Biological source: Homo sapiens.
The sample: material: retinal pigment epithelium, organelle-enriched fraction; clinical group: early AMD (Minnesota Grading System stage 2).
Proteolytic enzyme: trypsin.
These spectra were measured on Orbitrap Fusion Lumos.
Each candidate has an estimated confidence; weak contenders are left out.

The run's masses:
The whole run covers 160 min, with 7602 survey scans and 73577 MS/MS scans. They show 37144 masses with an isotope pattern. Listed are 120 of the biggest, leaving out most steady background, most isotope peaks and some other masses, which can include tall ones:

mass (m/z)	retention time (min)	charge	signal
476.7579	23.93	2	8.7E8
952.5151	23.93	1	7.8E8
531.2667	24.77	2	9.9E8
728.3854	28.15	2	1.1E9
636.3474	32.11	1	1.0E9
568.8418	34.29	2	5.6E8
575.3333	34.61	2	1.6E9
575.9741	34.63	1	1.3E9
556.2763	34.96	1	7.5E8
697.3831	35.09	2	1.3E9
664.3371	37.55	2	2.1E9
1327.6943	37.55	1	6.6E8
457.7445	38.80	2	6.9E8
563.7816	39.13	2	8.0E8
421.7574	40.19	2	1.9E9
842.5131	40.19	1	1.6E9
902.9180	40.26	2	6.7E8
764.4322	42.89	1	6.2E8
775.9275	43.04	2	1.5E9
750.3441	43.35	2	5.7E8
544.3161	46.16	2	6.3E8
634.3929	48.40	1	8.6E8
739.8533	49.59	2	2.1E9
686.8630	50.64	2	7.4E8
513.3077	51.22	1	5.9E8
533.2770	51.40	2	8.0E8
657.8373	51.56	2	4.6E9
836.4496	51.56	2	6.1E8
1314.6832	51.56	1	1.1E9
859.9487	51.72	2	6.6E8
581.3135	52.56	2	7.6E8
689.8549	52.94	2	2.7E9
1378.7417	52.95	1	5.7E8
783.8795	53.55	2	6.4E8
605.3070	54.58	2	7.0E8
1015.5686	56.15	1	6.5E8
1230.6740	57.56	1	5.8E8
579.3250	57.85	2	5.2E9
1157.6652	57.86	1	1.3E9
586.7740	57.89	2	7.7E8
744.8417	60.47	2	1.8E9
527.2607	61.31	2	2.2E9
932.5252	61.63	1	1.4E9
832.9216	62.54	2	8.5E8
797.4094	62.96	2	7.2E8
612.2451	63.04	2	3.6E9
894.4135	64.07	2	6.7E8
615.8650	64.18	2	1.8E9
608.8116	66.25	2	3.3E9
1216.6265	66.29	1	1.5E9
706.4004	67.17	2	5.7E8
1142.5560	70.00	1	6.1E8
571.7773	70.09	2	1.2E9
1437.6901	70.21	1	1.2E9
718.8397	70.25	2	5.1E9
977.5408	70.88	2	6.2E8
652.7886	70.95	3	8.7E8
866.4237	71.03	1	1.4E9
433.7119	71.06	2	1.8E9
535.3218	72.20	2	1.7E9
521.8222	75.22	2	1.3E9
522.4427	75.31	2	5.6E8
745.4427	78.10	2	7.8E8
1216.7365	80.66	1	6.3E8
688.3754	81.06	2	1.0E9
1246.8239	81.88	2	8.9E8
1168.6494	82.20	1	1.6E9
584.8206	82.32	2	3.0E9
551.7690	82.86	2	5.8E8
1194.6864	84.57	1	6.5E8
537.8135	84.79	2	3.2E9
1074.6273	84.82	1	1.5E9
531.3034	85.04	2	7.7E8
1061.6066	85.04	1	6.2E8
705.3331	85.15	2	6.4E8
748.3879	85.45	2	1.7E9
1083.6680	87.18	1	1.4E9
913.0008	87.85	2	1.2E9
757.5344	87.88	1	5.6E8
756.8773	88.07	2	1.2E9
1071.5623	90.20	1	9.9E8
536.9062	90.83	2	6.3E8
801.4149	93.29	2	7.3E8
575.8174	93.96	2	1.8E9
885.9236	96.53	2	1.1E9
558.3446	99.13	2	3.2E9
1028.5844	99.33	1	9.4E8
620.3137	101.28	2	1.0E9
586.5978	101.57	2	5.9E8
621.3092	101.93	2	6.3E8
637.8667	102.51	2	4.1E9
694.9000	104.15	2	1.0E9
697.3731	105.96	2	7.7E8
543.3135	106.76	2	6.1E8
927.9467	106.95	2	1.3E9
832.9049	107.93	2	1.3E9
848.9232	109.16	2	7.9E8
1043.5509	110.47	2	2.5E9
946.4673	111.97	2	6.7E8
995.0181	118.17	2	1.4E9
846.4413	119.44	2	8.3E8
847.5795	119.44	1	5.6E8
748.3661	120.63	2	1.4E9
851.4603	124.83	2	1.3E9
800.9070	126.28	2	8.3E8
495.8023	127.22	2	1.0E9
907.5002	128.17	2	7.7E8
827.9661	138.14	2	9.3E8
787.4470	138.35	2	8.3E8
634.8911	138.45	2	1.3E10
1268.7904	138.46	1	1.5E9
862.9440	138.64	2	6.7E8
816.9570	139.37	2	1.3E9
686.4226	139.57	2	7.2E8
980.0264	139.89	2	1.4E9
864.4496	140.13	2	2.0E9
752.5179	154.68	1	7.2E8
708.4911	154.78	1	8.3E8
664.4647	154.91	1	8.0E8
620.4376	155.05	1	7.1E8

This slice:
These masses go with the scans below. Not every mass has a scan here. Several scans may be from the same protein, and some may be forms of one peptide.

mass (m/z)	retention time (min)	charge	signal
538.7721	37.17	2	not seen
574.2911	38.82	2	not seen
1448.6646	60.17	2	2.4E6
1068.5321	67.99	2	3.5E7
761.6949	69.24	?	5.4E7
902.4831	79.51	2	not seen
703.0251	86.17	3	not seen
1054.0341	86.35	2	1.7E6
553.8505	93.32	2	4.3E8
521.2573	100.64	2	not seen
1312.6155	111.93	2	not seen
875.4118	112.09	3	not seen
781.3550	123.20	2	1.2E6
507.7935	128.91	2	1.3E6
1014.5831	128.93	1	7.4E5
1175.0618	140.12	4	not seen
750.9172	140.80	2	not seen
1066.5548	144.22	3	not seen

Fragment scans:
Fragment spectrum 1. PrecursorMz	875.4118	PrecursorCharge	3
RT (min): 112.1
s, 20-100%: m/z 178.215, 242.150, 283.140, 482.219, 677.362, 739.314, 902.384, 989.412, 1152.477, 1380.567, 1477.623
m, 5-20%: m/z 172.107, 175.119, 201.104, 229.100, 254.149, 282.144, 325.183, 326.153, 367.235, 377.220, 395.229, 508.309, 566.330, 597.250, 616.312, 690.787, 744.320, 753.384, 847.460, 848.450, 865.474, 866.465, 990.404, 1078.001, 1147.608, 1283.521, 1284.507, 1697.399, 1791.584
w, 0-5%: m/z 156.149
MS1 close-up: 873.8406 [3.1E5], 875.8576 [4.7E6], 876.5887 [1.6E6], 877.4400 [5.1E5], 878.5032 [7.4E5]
Candidates, best first: {"LQTQPPSLPGQPPMYSGTFDC[+57.0215]FR": "confident, 99%"}
Protein: Mitochondrial carnitine/acylcarnitine carrier protein (SLC25A20, O43772)
Fragment assignments: 175.119 = y1 | 201.104 = internal-PM-CO | 229.100 = internal-PM | 242.150 = b2 | 282.144 = internal-PPS | 283.140 = internal-PGQ | 325.183 = b3-H2O | 326.153 = internal-PPM | 395.229 = internal-PPSL | 482.219 = y3 | 597.250 = y4 | 690.787 = y11++ | 739.314 = y12++ | 744.320 = y5 | 847.460 = b8-H2O | 848.450 = b8-NH3 | 865.474 = b8 | 902.384 = y7 | 989.412 = y8 | 1147.608 = b11 | 1152.477 = y9 | 1283.521 = y10 | 1380.567 = y11 | 1477.623 = y12

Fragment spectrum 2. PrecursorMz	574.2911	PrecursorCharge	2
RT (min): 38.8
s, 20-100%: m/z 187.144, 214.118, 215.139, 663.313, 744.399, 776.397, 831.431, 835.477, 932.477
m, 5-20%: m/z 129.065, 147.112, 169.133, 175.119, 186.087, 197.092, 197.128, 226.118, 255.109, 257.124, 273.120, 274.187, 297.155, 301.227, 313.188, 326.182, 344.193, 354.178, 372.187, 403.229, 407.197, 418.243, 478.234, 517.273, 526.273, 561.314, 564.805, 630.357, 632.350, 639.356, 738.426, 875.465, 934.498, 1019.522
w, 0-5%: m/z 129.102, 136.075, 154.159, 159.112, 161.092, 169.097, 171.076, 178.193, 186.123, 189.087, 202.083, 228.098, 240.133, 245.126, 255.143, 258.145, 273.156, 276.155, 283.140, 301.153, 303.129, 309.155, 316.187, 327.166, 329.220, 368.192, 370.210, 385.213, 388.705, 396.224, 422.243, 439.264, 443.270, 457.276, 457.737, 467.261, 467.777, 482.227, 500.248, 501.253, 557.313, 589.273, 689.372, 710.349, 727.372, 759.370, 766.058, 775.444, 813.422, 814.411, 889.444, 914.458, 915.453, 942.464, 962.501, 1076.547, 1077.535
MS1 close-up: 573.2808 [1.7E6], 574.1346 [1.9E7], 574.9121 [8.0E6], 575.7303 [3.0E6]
Candidates, best first: {"AGGSVLGQAMEK": "confident, 99%"}
Protein: Lanosterol 14-alpha demethylase (CYP51A1, Q16850)
Fragment assignments: 129.065 = b2 | 129.102 = y1-H2O | 147.112 = y1 | 186.087 = b3 | 202.083 = internal-GGS | 245.126 = a4 | 255.109 = b4-H2O | 257.124 = internal-GQA | 258.145 = y2-H2O | 273.120 = b4 | 276.155 = y2 | 301.153 = internal-GGSV | 344.193 = a5 | 354.178 = b5-H2O | 370.210 = internal-LGQA | 372.187 = b5 | 388.705 = y7++ | 407.197 = y3 | 467.261 = b6-H2O | 478.234 = y4 | 501.253 = y10-H2O++ | 589.273 = y5-NH3 | 663.313 = y6 | 759.370 = y7-NH3 | 776.397 = y7 | 875.465 = y8 | 962.501 = y9 | 1019.522 = y10 | 1076.547 = y11

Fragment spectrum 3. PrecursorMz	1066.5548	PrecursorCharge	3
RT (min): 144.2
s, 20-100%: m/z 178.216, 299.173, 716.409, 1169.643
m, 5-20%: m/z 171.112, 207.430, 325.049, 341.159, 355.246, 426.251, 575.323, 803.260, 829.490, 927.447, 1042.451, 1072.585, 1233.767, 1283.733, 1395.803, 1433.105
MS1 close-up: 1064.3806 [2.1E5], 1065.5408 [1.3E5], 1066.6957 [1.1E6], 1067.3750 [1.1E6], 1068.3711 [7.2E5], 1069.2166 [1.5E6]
Candidates, best first: {"VAQLYADLDGGFSHAAWLLPGWLPLPSFR": "fairly confident, 90%"}
Protein: Lanosterol 14-alpha demethylase (CYP51A1, Q16850)
Fragment assignments: 171.112 = b2 | 299.173 = b3 | 341.159 = internal-PGW | 575.323 = b5 | 716.409 = y6 | 829.490 = y7 | 1072.585 = y9 | 1169.643 = y10 | 1395.803 = y12

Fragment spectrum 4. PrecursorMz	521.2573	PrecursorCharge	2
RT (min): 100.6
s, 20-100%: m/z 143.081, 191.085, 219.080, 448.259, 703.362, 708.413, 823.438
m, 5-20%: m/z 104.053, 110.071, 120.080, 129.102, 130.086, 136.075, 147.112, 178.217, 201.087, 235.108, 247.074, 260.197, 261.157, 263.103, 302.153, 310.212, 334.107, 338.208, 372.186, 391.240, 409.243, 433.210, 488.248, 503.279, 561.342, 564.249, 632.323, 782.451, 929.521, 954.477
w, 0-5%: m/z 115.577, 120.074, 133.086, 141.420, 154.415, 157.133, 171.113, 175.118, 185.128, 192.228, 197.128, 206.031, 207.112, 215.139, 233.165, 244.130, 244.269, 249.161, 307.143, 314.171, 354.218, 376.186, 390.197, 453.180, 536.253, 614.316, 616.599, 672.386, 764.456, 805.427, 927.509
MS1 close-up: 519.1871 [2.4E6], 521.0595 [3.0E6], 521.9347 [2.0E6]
Candidates, best first: {"SMDFIGMIK": "confident, 99%"}
Protein: VPS35 endosomal protein-sorting factor-like (VPS35L, Q7Z3J2)
Fragment assignments: 104.053 = imm(M) | 120.080 = imm(F) | 129.102 = y1-H2O | 130.086 = y1-NH3 | 147.112 = y1 | 171.113 = internal-IG | 191.085 = a2 | 219.080 = b2 | 235.108 = internal-DF-CO | 247.074 = internal-MD | 260.197 = y2 | 263.103 = internal-DF | 302.153 = internal-IGM | 334.107 = b3 | 376.186 = internal-DFI | 391.240 = y3 | 433.210 = internal-DFIG | 448.259 = y4 | 561.342 = y5 | 708.413 = y6 | 805.427 = y7-H2O | 823.438 = y7 | 954.477 = y8

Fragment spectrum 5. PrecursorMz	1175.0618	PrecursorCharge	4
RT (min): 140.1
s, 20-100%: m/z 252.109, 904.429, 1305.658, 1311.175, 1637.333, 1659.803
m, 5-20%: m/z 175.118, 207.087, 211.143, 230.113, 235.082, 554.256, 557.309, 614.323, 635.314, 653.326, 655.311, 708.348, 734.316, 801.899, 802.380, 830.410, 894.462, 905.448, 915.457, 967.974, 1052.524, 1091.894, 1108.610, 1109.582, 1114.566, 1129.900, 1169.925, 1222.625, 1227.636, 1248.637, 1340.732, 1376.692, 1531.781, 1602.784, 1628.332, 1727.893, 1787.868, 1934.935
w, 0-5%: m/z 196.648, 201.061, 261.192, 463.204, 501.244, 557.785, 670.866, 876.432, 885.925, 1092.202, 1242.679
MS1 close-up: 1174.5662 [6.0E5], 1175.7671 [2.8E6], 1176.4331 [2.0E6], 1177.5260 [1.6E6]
Candidates, best first: not identified

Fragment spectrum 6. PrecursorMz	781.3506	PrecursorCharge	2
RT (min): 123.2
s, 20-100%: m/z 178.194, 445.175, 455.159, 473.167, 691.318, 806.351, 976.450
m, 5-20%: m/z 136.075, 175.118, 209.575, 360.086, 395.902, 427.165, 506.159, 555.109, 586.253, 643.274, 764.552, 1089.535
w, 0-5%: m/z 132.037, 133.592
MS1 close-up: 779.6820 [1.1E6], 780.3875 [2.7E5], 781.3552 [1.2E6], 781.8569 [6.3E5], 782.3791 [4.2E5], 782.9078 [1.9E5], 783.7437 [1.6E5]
Candidates, best first: {"C[+39.9949]ESLLGLDPATC[+57.0215]SR": "leaning, 70%"}
Protein: Protein FAM91A1 (FAM91A1, Q658Y4), if the peptide is right
Fragment assignments: 175.118 = y1 | 360.086 = b3 | 445.175 = a4 | 455.159 = b4-H2O | 473.167 = b4 | 586.253 = b5 | 643.274 = b6 | 691.318 = y6 | 806.351 = y7 | 976.450 = y9 | 1089.535 = y10

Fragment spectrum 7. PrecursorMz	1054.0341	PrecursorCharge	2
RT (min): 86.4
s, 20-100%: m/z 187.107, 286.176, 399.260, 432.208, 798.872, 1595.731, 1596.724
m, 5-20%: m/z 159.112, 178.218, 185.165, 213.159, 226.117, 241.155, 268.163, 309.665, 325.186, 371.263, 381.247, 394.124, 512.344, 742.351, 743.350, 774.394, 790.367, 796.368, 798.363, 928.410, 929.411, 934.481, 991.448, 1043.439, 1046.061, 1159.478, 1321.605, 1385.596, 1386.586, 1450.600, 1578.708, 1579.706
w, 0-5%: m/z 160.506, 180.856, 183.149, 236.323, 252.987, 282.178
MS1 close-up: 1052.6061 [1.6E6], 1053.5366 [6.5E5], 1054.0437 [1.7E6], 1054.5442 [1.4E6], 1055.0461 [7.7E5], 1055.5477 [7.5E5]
Candidates, best first: {"SVVLIPLGAVDDGEHSQNEK": "fairly confident, 90%"}
Protein: Beta-Ala-His dipeptidase (CNDP1, Q96KN2)
Fragment assignments: 159.112 = a2 | 185.165 = internal-VL-CO | 187.107 = b2 | 213.159 = internal-VL | 268.163 = b3-H2O | 286.176 = b3 | 371.263 = a4 | 381.247 = b4-H2O | 399.260 = b4 | 512.344 = b5 | 742.351 = y6 | 798.363 = y15++ | 928.410 = y8 | 1043.439 = y9 | 1385.596 = y13 | 1578.708 = y15-NH3 | 1579.706 = y15-NH3 M+1 | 1595.731 = y15

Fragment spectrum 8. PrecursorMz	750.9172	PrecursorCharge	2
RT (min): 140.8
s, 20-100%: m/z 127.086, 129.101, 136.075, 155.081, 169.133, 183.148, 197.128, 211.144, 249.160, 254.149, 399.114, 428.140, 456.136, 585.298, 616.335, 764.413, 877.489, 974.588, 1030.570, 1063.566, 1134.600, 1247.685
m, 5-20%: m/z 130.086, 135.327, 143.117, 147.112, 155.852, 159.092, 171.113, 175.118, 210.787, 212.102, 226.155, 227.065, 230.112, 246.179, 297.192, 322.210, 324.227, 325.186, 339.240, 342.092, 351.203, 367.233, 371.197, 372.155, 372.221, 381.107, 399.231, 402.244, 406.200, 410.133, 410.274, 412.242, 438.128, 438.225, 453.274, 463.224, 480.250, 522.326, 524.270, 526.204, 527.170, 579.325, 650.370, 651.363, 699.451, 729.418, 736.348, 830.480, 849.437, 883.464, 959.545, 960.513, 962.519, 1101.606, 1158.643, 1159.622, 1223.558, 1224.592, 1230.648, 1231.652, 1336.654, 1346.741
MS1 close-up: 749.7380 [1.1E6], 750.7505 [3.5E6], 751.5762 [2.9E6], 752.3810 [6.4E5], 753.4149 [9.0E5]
Candidates, best first: {"GPVLAWINAVSAFR": "confident, 99%"}
Protein: Beta-Ala-His dipeptidase (CNDP1, Q96KN2)
Fragment assignments: 127.086 = a2 | 155.081 = b2 | 159.092 = imm(W) | 175.118 = y1 | 226.155 = a3 | 254.149 = b3 | 339.240 = a4 | 367.233 = b4 | 463.224 = y4-NH3 | 480.250 = y4 | 579.325 = y5 | 877.489 = y8 | 1063.566 = y9 | 1134.600 = y10 | 1230.648 = y11-NH3 | 1231.652 = y11-NH3 M+1 | 1247.685 = y11 | 1346.741 = y12

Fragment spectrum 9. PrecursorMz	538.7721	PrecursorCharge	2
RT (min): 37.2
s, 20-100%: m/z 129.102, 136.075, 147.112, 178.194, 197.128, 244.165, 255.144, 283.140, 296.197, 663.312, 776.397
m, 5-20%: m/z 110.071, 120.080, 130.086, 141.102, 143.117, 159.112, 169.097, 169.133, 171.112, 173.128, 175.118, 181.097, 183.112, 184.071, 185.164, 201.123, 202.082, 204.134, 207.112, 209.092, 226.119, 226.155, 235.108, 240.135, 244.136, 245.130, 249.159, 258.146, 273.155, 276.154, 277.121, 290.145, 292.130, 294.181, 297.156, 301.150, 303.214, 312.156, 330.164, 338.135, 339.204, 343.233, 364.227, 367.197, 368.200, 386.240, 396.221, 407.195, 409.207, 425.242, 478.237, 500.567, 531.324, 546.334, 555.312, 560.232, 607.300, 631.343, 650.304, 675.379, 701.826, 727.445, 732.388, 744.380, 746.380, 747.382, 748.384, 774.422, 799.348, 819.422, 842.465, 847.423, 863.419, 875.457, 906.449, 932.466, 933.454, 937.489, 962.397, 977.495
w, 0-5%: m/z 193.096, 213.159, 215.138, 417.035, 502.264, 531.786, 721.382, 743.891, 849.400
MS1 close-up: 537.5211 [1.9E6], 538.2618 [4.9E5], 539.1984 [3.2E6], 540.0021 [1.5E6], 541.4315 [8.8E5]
Compared with scan 2, this peptide measures about 71.04 Da lighter. Shared peaks include that scan's y1, y2, y3, y4, y6, y7 and y8. Shifted by that mass: scan 2's b4 to 202.082 (b3 here), b5 to 301.150 (b4 here).
Candidates, best first: {"GGSVLGQAMEK": "confident, 99%"}
Protein: Lanosterol 14-alpha demethylase (CYP51A1, Q16850)
Fragment assignments: 129.102 = y1-H2O | 130.086 = y1-NH3 | 147.112 = y1 | 184.071 = b3-H2O | 202.082 = b3 | 258.146 = y2-H2O | 273.155 = a4 | 276.154 = y2 | 283.140 = b4-H2O | 301.150 = b4 | 396.221 = b5-H2O | 407.195 = y3 | 478.237 = y4 | 663.312 = y6 | 776.397 = y7 | 875.457 = y8

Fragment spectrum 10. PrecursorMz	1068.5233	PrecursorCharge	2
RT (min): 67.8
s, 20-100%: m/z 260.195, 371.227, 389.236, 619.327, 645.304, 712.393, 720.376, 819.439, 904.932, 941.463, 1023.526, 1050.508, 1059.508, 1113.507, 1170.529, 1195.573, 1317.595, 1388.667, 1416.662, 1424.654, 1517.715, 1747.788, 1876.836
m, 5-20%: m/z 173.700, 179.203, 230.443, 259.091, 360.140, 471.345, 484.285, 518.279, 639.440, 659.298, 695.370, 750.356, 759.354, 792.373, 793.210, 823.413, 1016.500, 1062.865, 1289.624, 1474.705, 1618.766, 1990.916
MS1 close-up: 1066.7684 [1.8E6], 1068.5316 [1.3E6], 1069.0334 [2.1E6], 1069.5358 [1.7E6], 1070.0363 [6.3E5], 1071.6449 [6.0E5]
Candidates, best first: {"IVDRIDNDGDGFVTTEELK": "confident, 99%"}
Protein: Reticulocalbin-1 (RCN1, Q15293)
Fragment assignments: 259.091 = internal-EE | 260.195 = y2 | 360.140 = internal-TEE | 371.227 = y3-H2O | 389.236 = y3 | 484.285 = b4 | 518.279 = y4 | 619.327 = y5 | 659.298 = b12++ | 695.370 = b6-NH3 | 712.393 = b6 | 720.376 = y6 | 750.356 = b14-H2O++ | 759.354 = b14++ | 819.439 = y7 | 904.932 = y16++ | 941.463 = b8 | 1023.526 = y9 | 1059.508 = precursor-H2O++ | 1113.507 = b10 | 1170.529 = b11 | 1195.573 = y11 | 1317.595 = b12 | 1388.667 = a13 | 1416.662 = b13 | 1424.654 = y13 | 1517.715 = b14 | 1618.766 = b15 | 1747.788 = b16 | 1876.836 = b17

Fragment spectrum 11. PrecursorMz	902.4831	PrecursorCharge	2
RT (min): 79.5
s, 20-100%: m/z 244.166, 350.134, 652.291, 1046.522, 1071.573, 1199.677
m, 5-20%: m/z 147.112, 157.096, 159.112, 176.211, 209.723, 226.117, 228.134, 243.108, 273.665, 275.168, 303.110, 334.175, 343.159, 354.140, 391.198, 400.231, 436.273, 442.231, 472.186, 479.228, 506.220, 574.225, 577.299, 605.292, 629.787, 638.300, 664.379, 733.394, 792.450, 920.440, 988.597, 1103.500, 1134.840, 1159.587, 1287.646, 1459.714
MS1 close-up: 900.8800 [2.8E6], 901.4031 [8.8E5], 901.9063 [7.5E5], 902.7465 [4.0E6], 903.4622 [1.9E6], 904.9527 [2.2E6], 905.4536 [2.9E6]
Candidates, best first: {"GVAYDVPNPVFLEQKK": "confident, 99%"}
Protein: Lanosterol 14-alpha demethylase (CYP51A1, Q16850)
Fragment assignments: 147.112 = y1 | 157.096 = b2 | 228.134 = b3 | 334.175 = internal-VAY | 350.134 = internal-AYD | 391.198 = b4 | 506.220 = b5 | 577.299 = a6 | 605.292 = b6 | 792.450 = y6 | 988.597 = y8 | 1159.587 = b11 | 1199.677 = y10

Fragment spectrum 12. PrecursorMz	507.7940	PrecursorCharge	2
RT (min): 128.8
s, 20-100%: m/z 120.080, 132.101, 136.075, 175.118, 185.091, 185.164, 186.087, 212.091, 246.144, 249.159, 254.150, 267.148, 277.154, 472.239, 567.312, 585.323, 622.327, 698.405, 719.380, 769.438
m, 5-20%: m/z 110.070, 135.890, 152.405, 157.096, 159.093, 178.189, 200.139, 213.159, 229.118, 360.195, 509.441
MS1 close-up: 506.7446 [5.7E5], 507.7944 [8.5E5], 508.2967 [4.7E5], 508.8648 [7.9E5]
Candidates, best first: {"SPSSLLIANL": "confident, 99%"}
Protein: Protein FAM91A1 (FAM91A1, Q658Y4)
Fragment assignments: 132.101 = y1 | 157.096 = a2 | 185.091 = b2 | 229.118 = y2-NH3 | 246.144 = y2 | 472.239 = b5 | 567.312 = b6-H2O | 585.323 = b6 | 698.405 = b7 | 769.438 = b8

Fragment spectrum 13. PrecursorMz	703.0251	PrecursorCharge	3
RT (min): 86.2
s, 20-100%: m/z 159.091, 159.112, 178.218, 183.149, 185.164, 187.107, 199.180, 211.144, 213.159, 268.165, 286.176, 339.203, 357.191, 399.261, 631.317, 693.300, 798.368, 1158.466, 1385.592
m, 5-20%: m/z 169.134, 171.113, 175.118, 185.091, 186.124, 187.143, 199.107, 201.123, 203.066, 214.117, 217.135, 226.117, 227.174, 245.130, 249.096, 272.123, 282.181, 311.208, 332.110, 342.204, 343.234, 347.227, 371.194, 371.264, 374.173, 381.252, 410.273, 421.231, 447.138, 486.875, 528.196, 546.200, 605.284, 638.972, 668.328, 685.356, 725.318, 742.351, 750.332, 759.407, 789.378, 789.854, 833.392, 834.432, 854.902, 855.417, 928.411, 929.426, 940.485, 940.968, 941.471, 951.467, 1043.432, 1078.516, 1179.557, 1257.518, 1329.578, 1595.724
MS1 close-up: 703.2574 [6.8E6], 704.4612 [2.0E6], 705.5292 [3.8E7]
The same neutral mass as scan 7, at another charge and at about the same time. The peaks in common include scan 7's b3, b4, y6, y8, y9, y13, y15 and y15++.
Candidates, best first: {"SVVLIPLGAVDDGEHSQNEK": "confident, 99%"}
Protein: Beta-Ala-His dipeptidase (CNDP1, Q96KN2)
Fragment assignments: 159.112 = a2 | 171.113 = internal-LG | 183.149 = internal-IP-CO | 185.164 = internal-VL-CO | 187.107 = b2 | 199.180 = internal-LI-CO | 211.144 = internal-IP | 213.159 = internal-VL | 227.174 = internal-LI | 268.165 = b3-H2O | 286.176 = b3 | 339.203 = internal-PLGA | 371.264 = a4 | 381.252 = b4-H2O | 399.261 = b4 | 605.284 = y5 | 693.300 = y13++ | 725.318 = y6-NH3 | 742.351 = y6 | 789.854 = y15-NH3++ | 798.368 = y15++ | 854.902 = y16++ | 928.411 = y8 | 1043.432 = y9 | 1158.466 = y10 | 1257.518 = y11 | 1385.592 = y13 | 1595.724 = y15

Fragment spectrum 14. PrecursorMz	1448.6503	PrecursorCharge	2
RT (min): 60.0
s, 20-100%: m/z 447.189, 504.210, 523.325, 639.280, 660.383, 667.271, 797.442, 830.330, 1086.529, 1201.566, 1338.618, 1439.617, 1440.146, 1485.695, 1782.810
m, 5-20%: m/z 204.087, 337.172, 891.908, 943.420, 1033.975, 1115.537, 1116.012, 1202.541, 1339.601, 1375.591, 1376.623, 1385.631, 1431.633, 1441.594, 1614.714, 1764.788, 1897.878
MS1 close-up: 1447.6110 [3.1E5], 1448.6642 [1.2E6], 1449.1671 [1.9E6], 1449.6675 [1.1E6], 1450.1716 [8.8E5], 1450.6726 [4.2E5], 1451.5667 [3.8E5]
Candidates, best first: {"[-17.0265]-QATYGYYLGNPAEFHDSSDHHTFKK": "confident, 99%"}
Protein: Reticulocalbin-1 (RCN1, Q15293)
Fragment assignments: 447.189 = b4 | 504.210 = b5 | 523.325 = y4 | 639.280 = a6 | 660.383 = y5 | 667.271 = b6 | 797.442 = y6 | 830.330 = b7 | 891.908 = y15++ | 943.420 = b8 | 1033.975 = y18++ | 1086.529 = y9 | 1115.537 = y19++ | 1201.566 = y10 | 1338.618 = y11 | 1375.591 = b24++ | 1440.146 = precursor-NH3++ | 1485.695 = y12 | 1614.714 = y13 | 1764.788 = y15-H2O | 1782.810 = y15

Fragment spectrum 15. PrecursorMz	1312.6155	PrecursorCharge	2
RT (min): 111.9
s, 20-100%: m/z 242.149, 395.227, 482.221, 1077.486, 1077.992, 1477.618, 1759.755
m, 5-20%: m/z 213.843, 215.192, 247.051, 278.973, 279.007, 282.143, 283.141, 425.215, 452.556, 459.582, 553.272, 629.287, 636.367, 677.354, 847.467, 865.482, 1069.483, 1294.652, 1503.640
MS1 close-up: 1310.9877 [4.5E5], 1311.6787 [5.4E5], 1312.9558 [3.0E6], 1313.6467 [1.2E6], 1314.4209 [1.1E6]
The same neutral mass as scan 1, in a different charge state and at about the same time. Recurring here: that scan's b2, b8, y3 and y12.
Candidates, best first: {"LQTQPPSLPGQPPMYSGTFDC[+57.0215]FR": "tentative, 60%"}
Protein: Mitochondrial carnitine/acylcarnitine carrier protein (SLC25A20, O43772), if the peptide is right
Fragment assignments: 242.149 = b2 | 282.143 = internal-PPS | 283.141 = internal-PGQ | 395.227 = internal-PPSL | 482.221 = y3 | 847.467 = b8-H2O | 865.482 = b8 | 1077.486 = y19++ | 1077.992 = y19++ M+1 | 1477.618 = y12 | 1759.755 = y15

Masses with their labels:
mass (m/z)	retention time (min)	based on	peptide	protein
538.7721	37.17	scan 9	GGSVLGQAMEK	CYP51A1
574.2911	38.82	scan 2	AGGSVLGQAMEK	CYP51A1
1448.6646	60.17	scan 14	[-17.0265]-QATYGYYLGNPAEFHDSSDHHTFKK	RCN1
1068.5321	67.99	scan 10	IVDRIDNDGDGFVTTEELK	RCN1
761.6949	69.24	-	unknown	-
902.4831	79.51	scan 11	GVAYDVPNPVFLEQKK	CYP51A1
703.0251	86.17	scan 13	SVVLIPLGAVDDGEHSQNEK	CNDP1
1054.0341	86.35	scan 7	SVVLIPLGAVDDGEHSQNEK	CNDP1
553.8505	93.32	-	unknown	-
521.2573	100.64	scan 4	SMDFIGMIK	VPS35L
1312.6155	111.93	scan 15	LQTQPPSLPGQPPMYSGTFDC[+57.0215]FR (uncertain)	SLC25A20, if the peptide is right
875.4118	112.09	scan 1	LQTQPPSLPGQPPMYSGTFDC[+57.0215]FR	SLC25A20
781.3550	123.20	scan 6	C[+39.9949]ESLLGLDPATC[+57.0215]SR (uncertain)	FAM91A1, if the peptide is right
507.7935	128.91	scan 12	SPSSLLIANL	FAM91A1
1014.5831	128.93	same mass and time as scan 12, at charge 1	SPSSLLIANL	FAM91A1
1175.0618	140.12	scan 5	unknown	-
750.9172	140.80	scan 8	GPVLAWINAVSAFR	CNDP1
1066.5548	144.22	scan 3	VAQLYADLDGGFSHAAWLLPGWLPLPSFR	CYP51A1

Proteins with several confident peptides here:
- Scans 2, 3, 9 and 11: 4 peptides of Lanosterol 14-alpha demethylase (CYP51A1, Q16850). These scans cover residues 15-26, 148-163 and 229-257 of its 509 residues.
- Scans 7, 8 and 13: 2 peptides of Beta-Ala-His dipeptidase (CNDP1, Q96KN2). These scans cover residues 168-181 and 464-483 of its 507 residues.
- Scans 10 and 14: 2 peptides of Reticulocalbin-1 (RCN1, Q15293). These scans cover residues 87-105 and 142-166 of its 331 residues.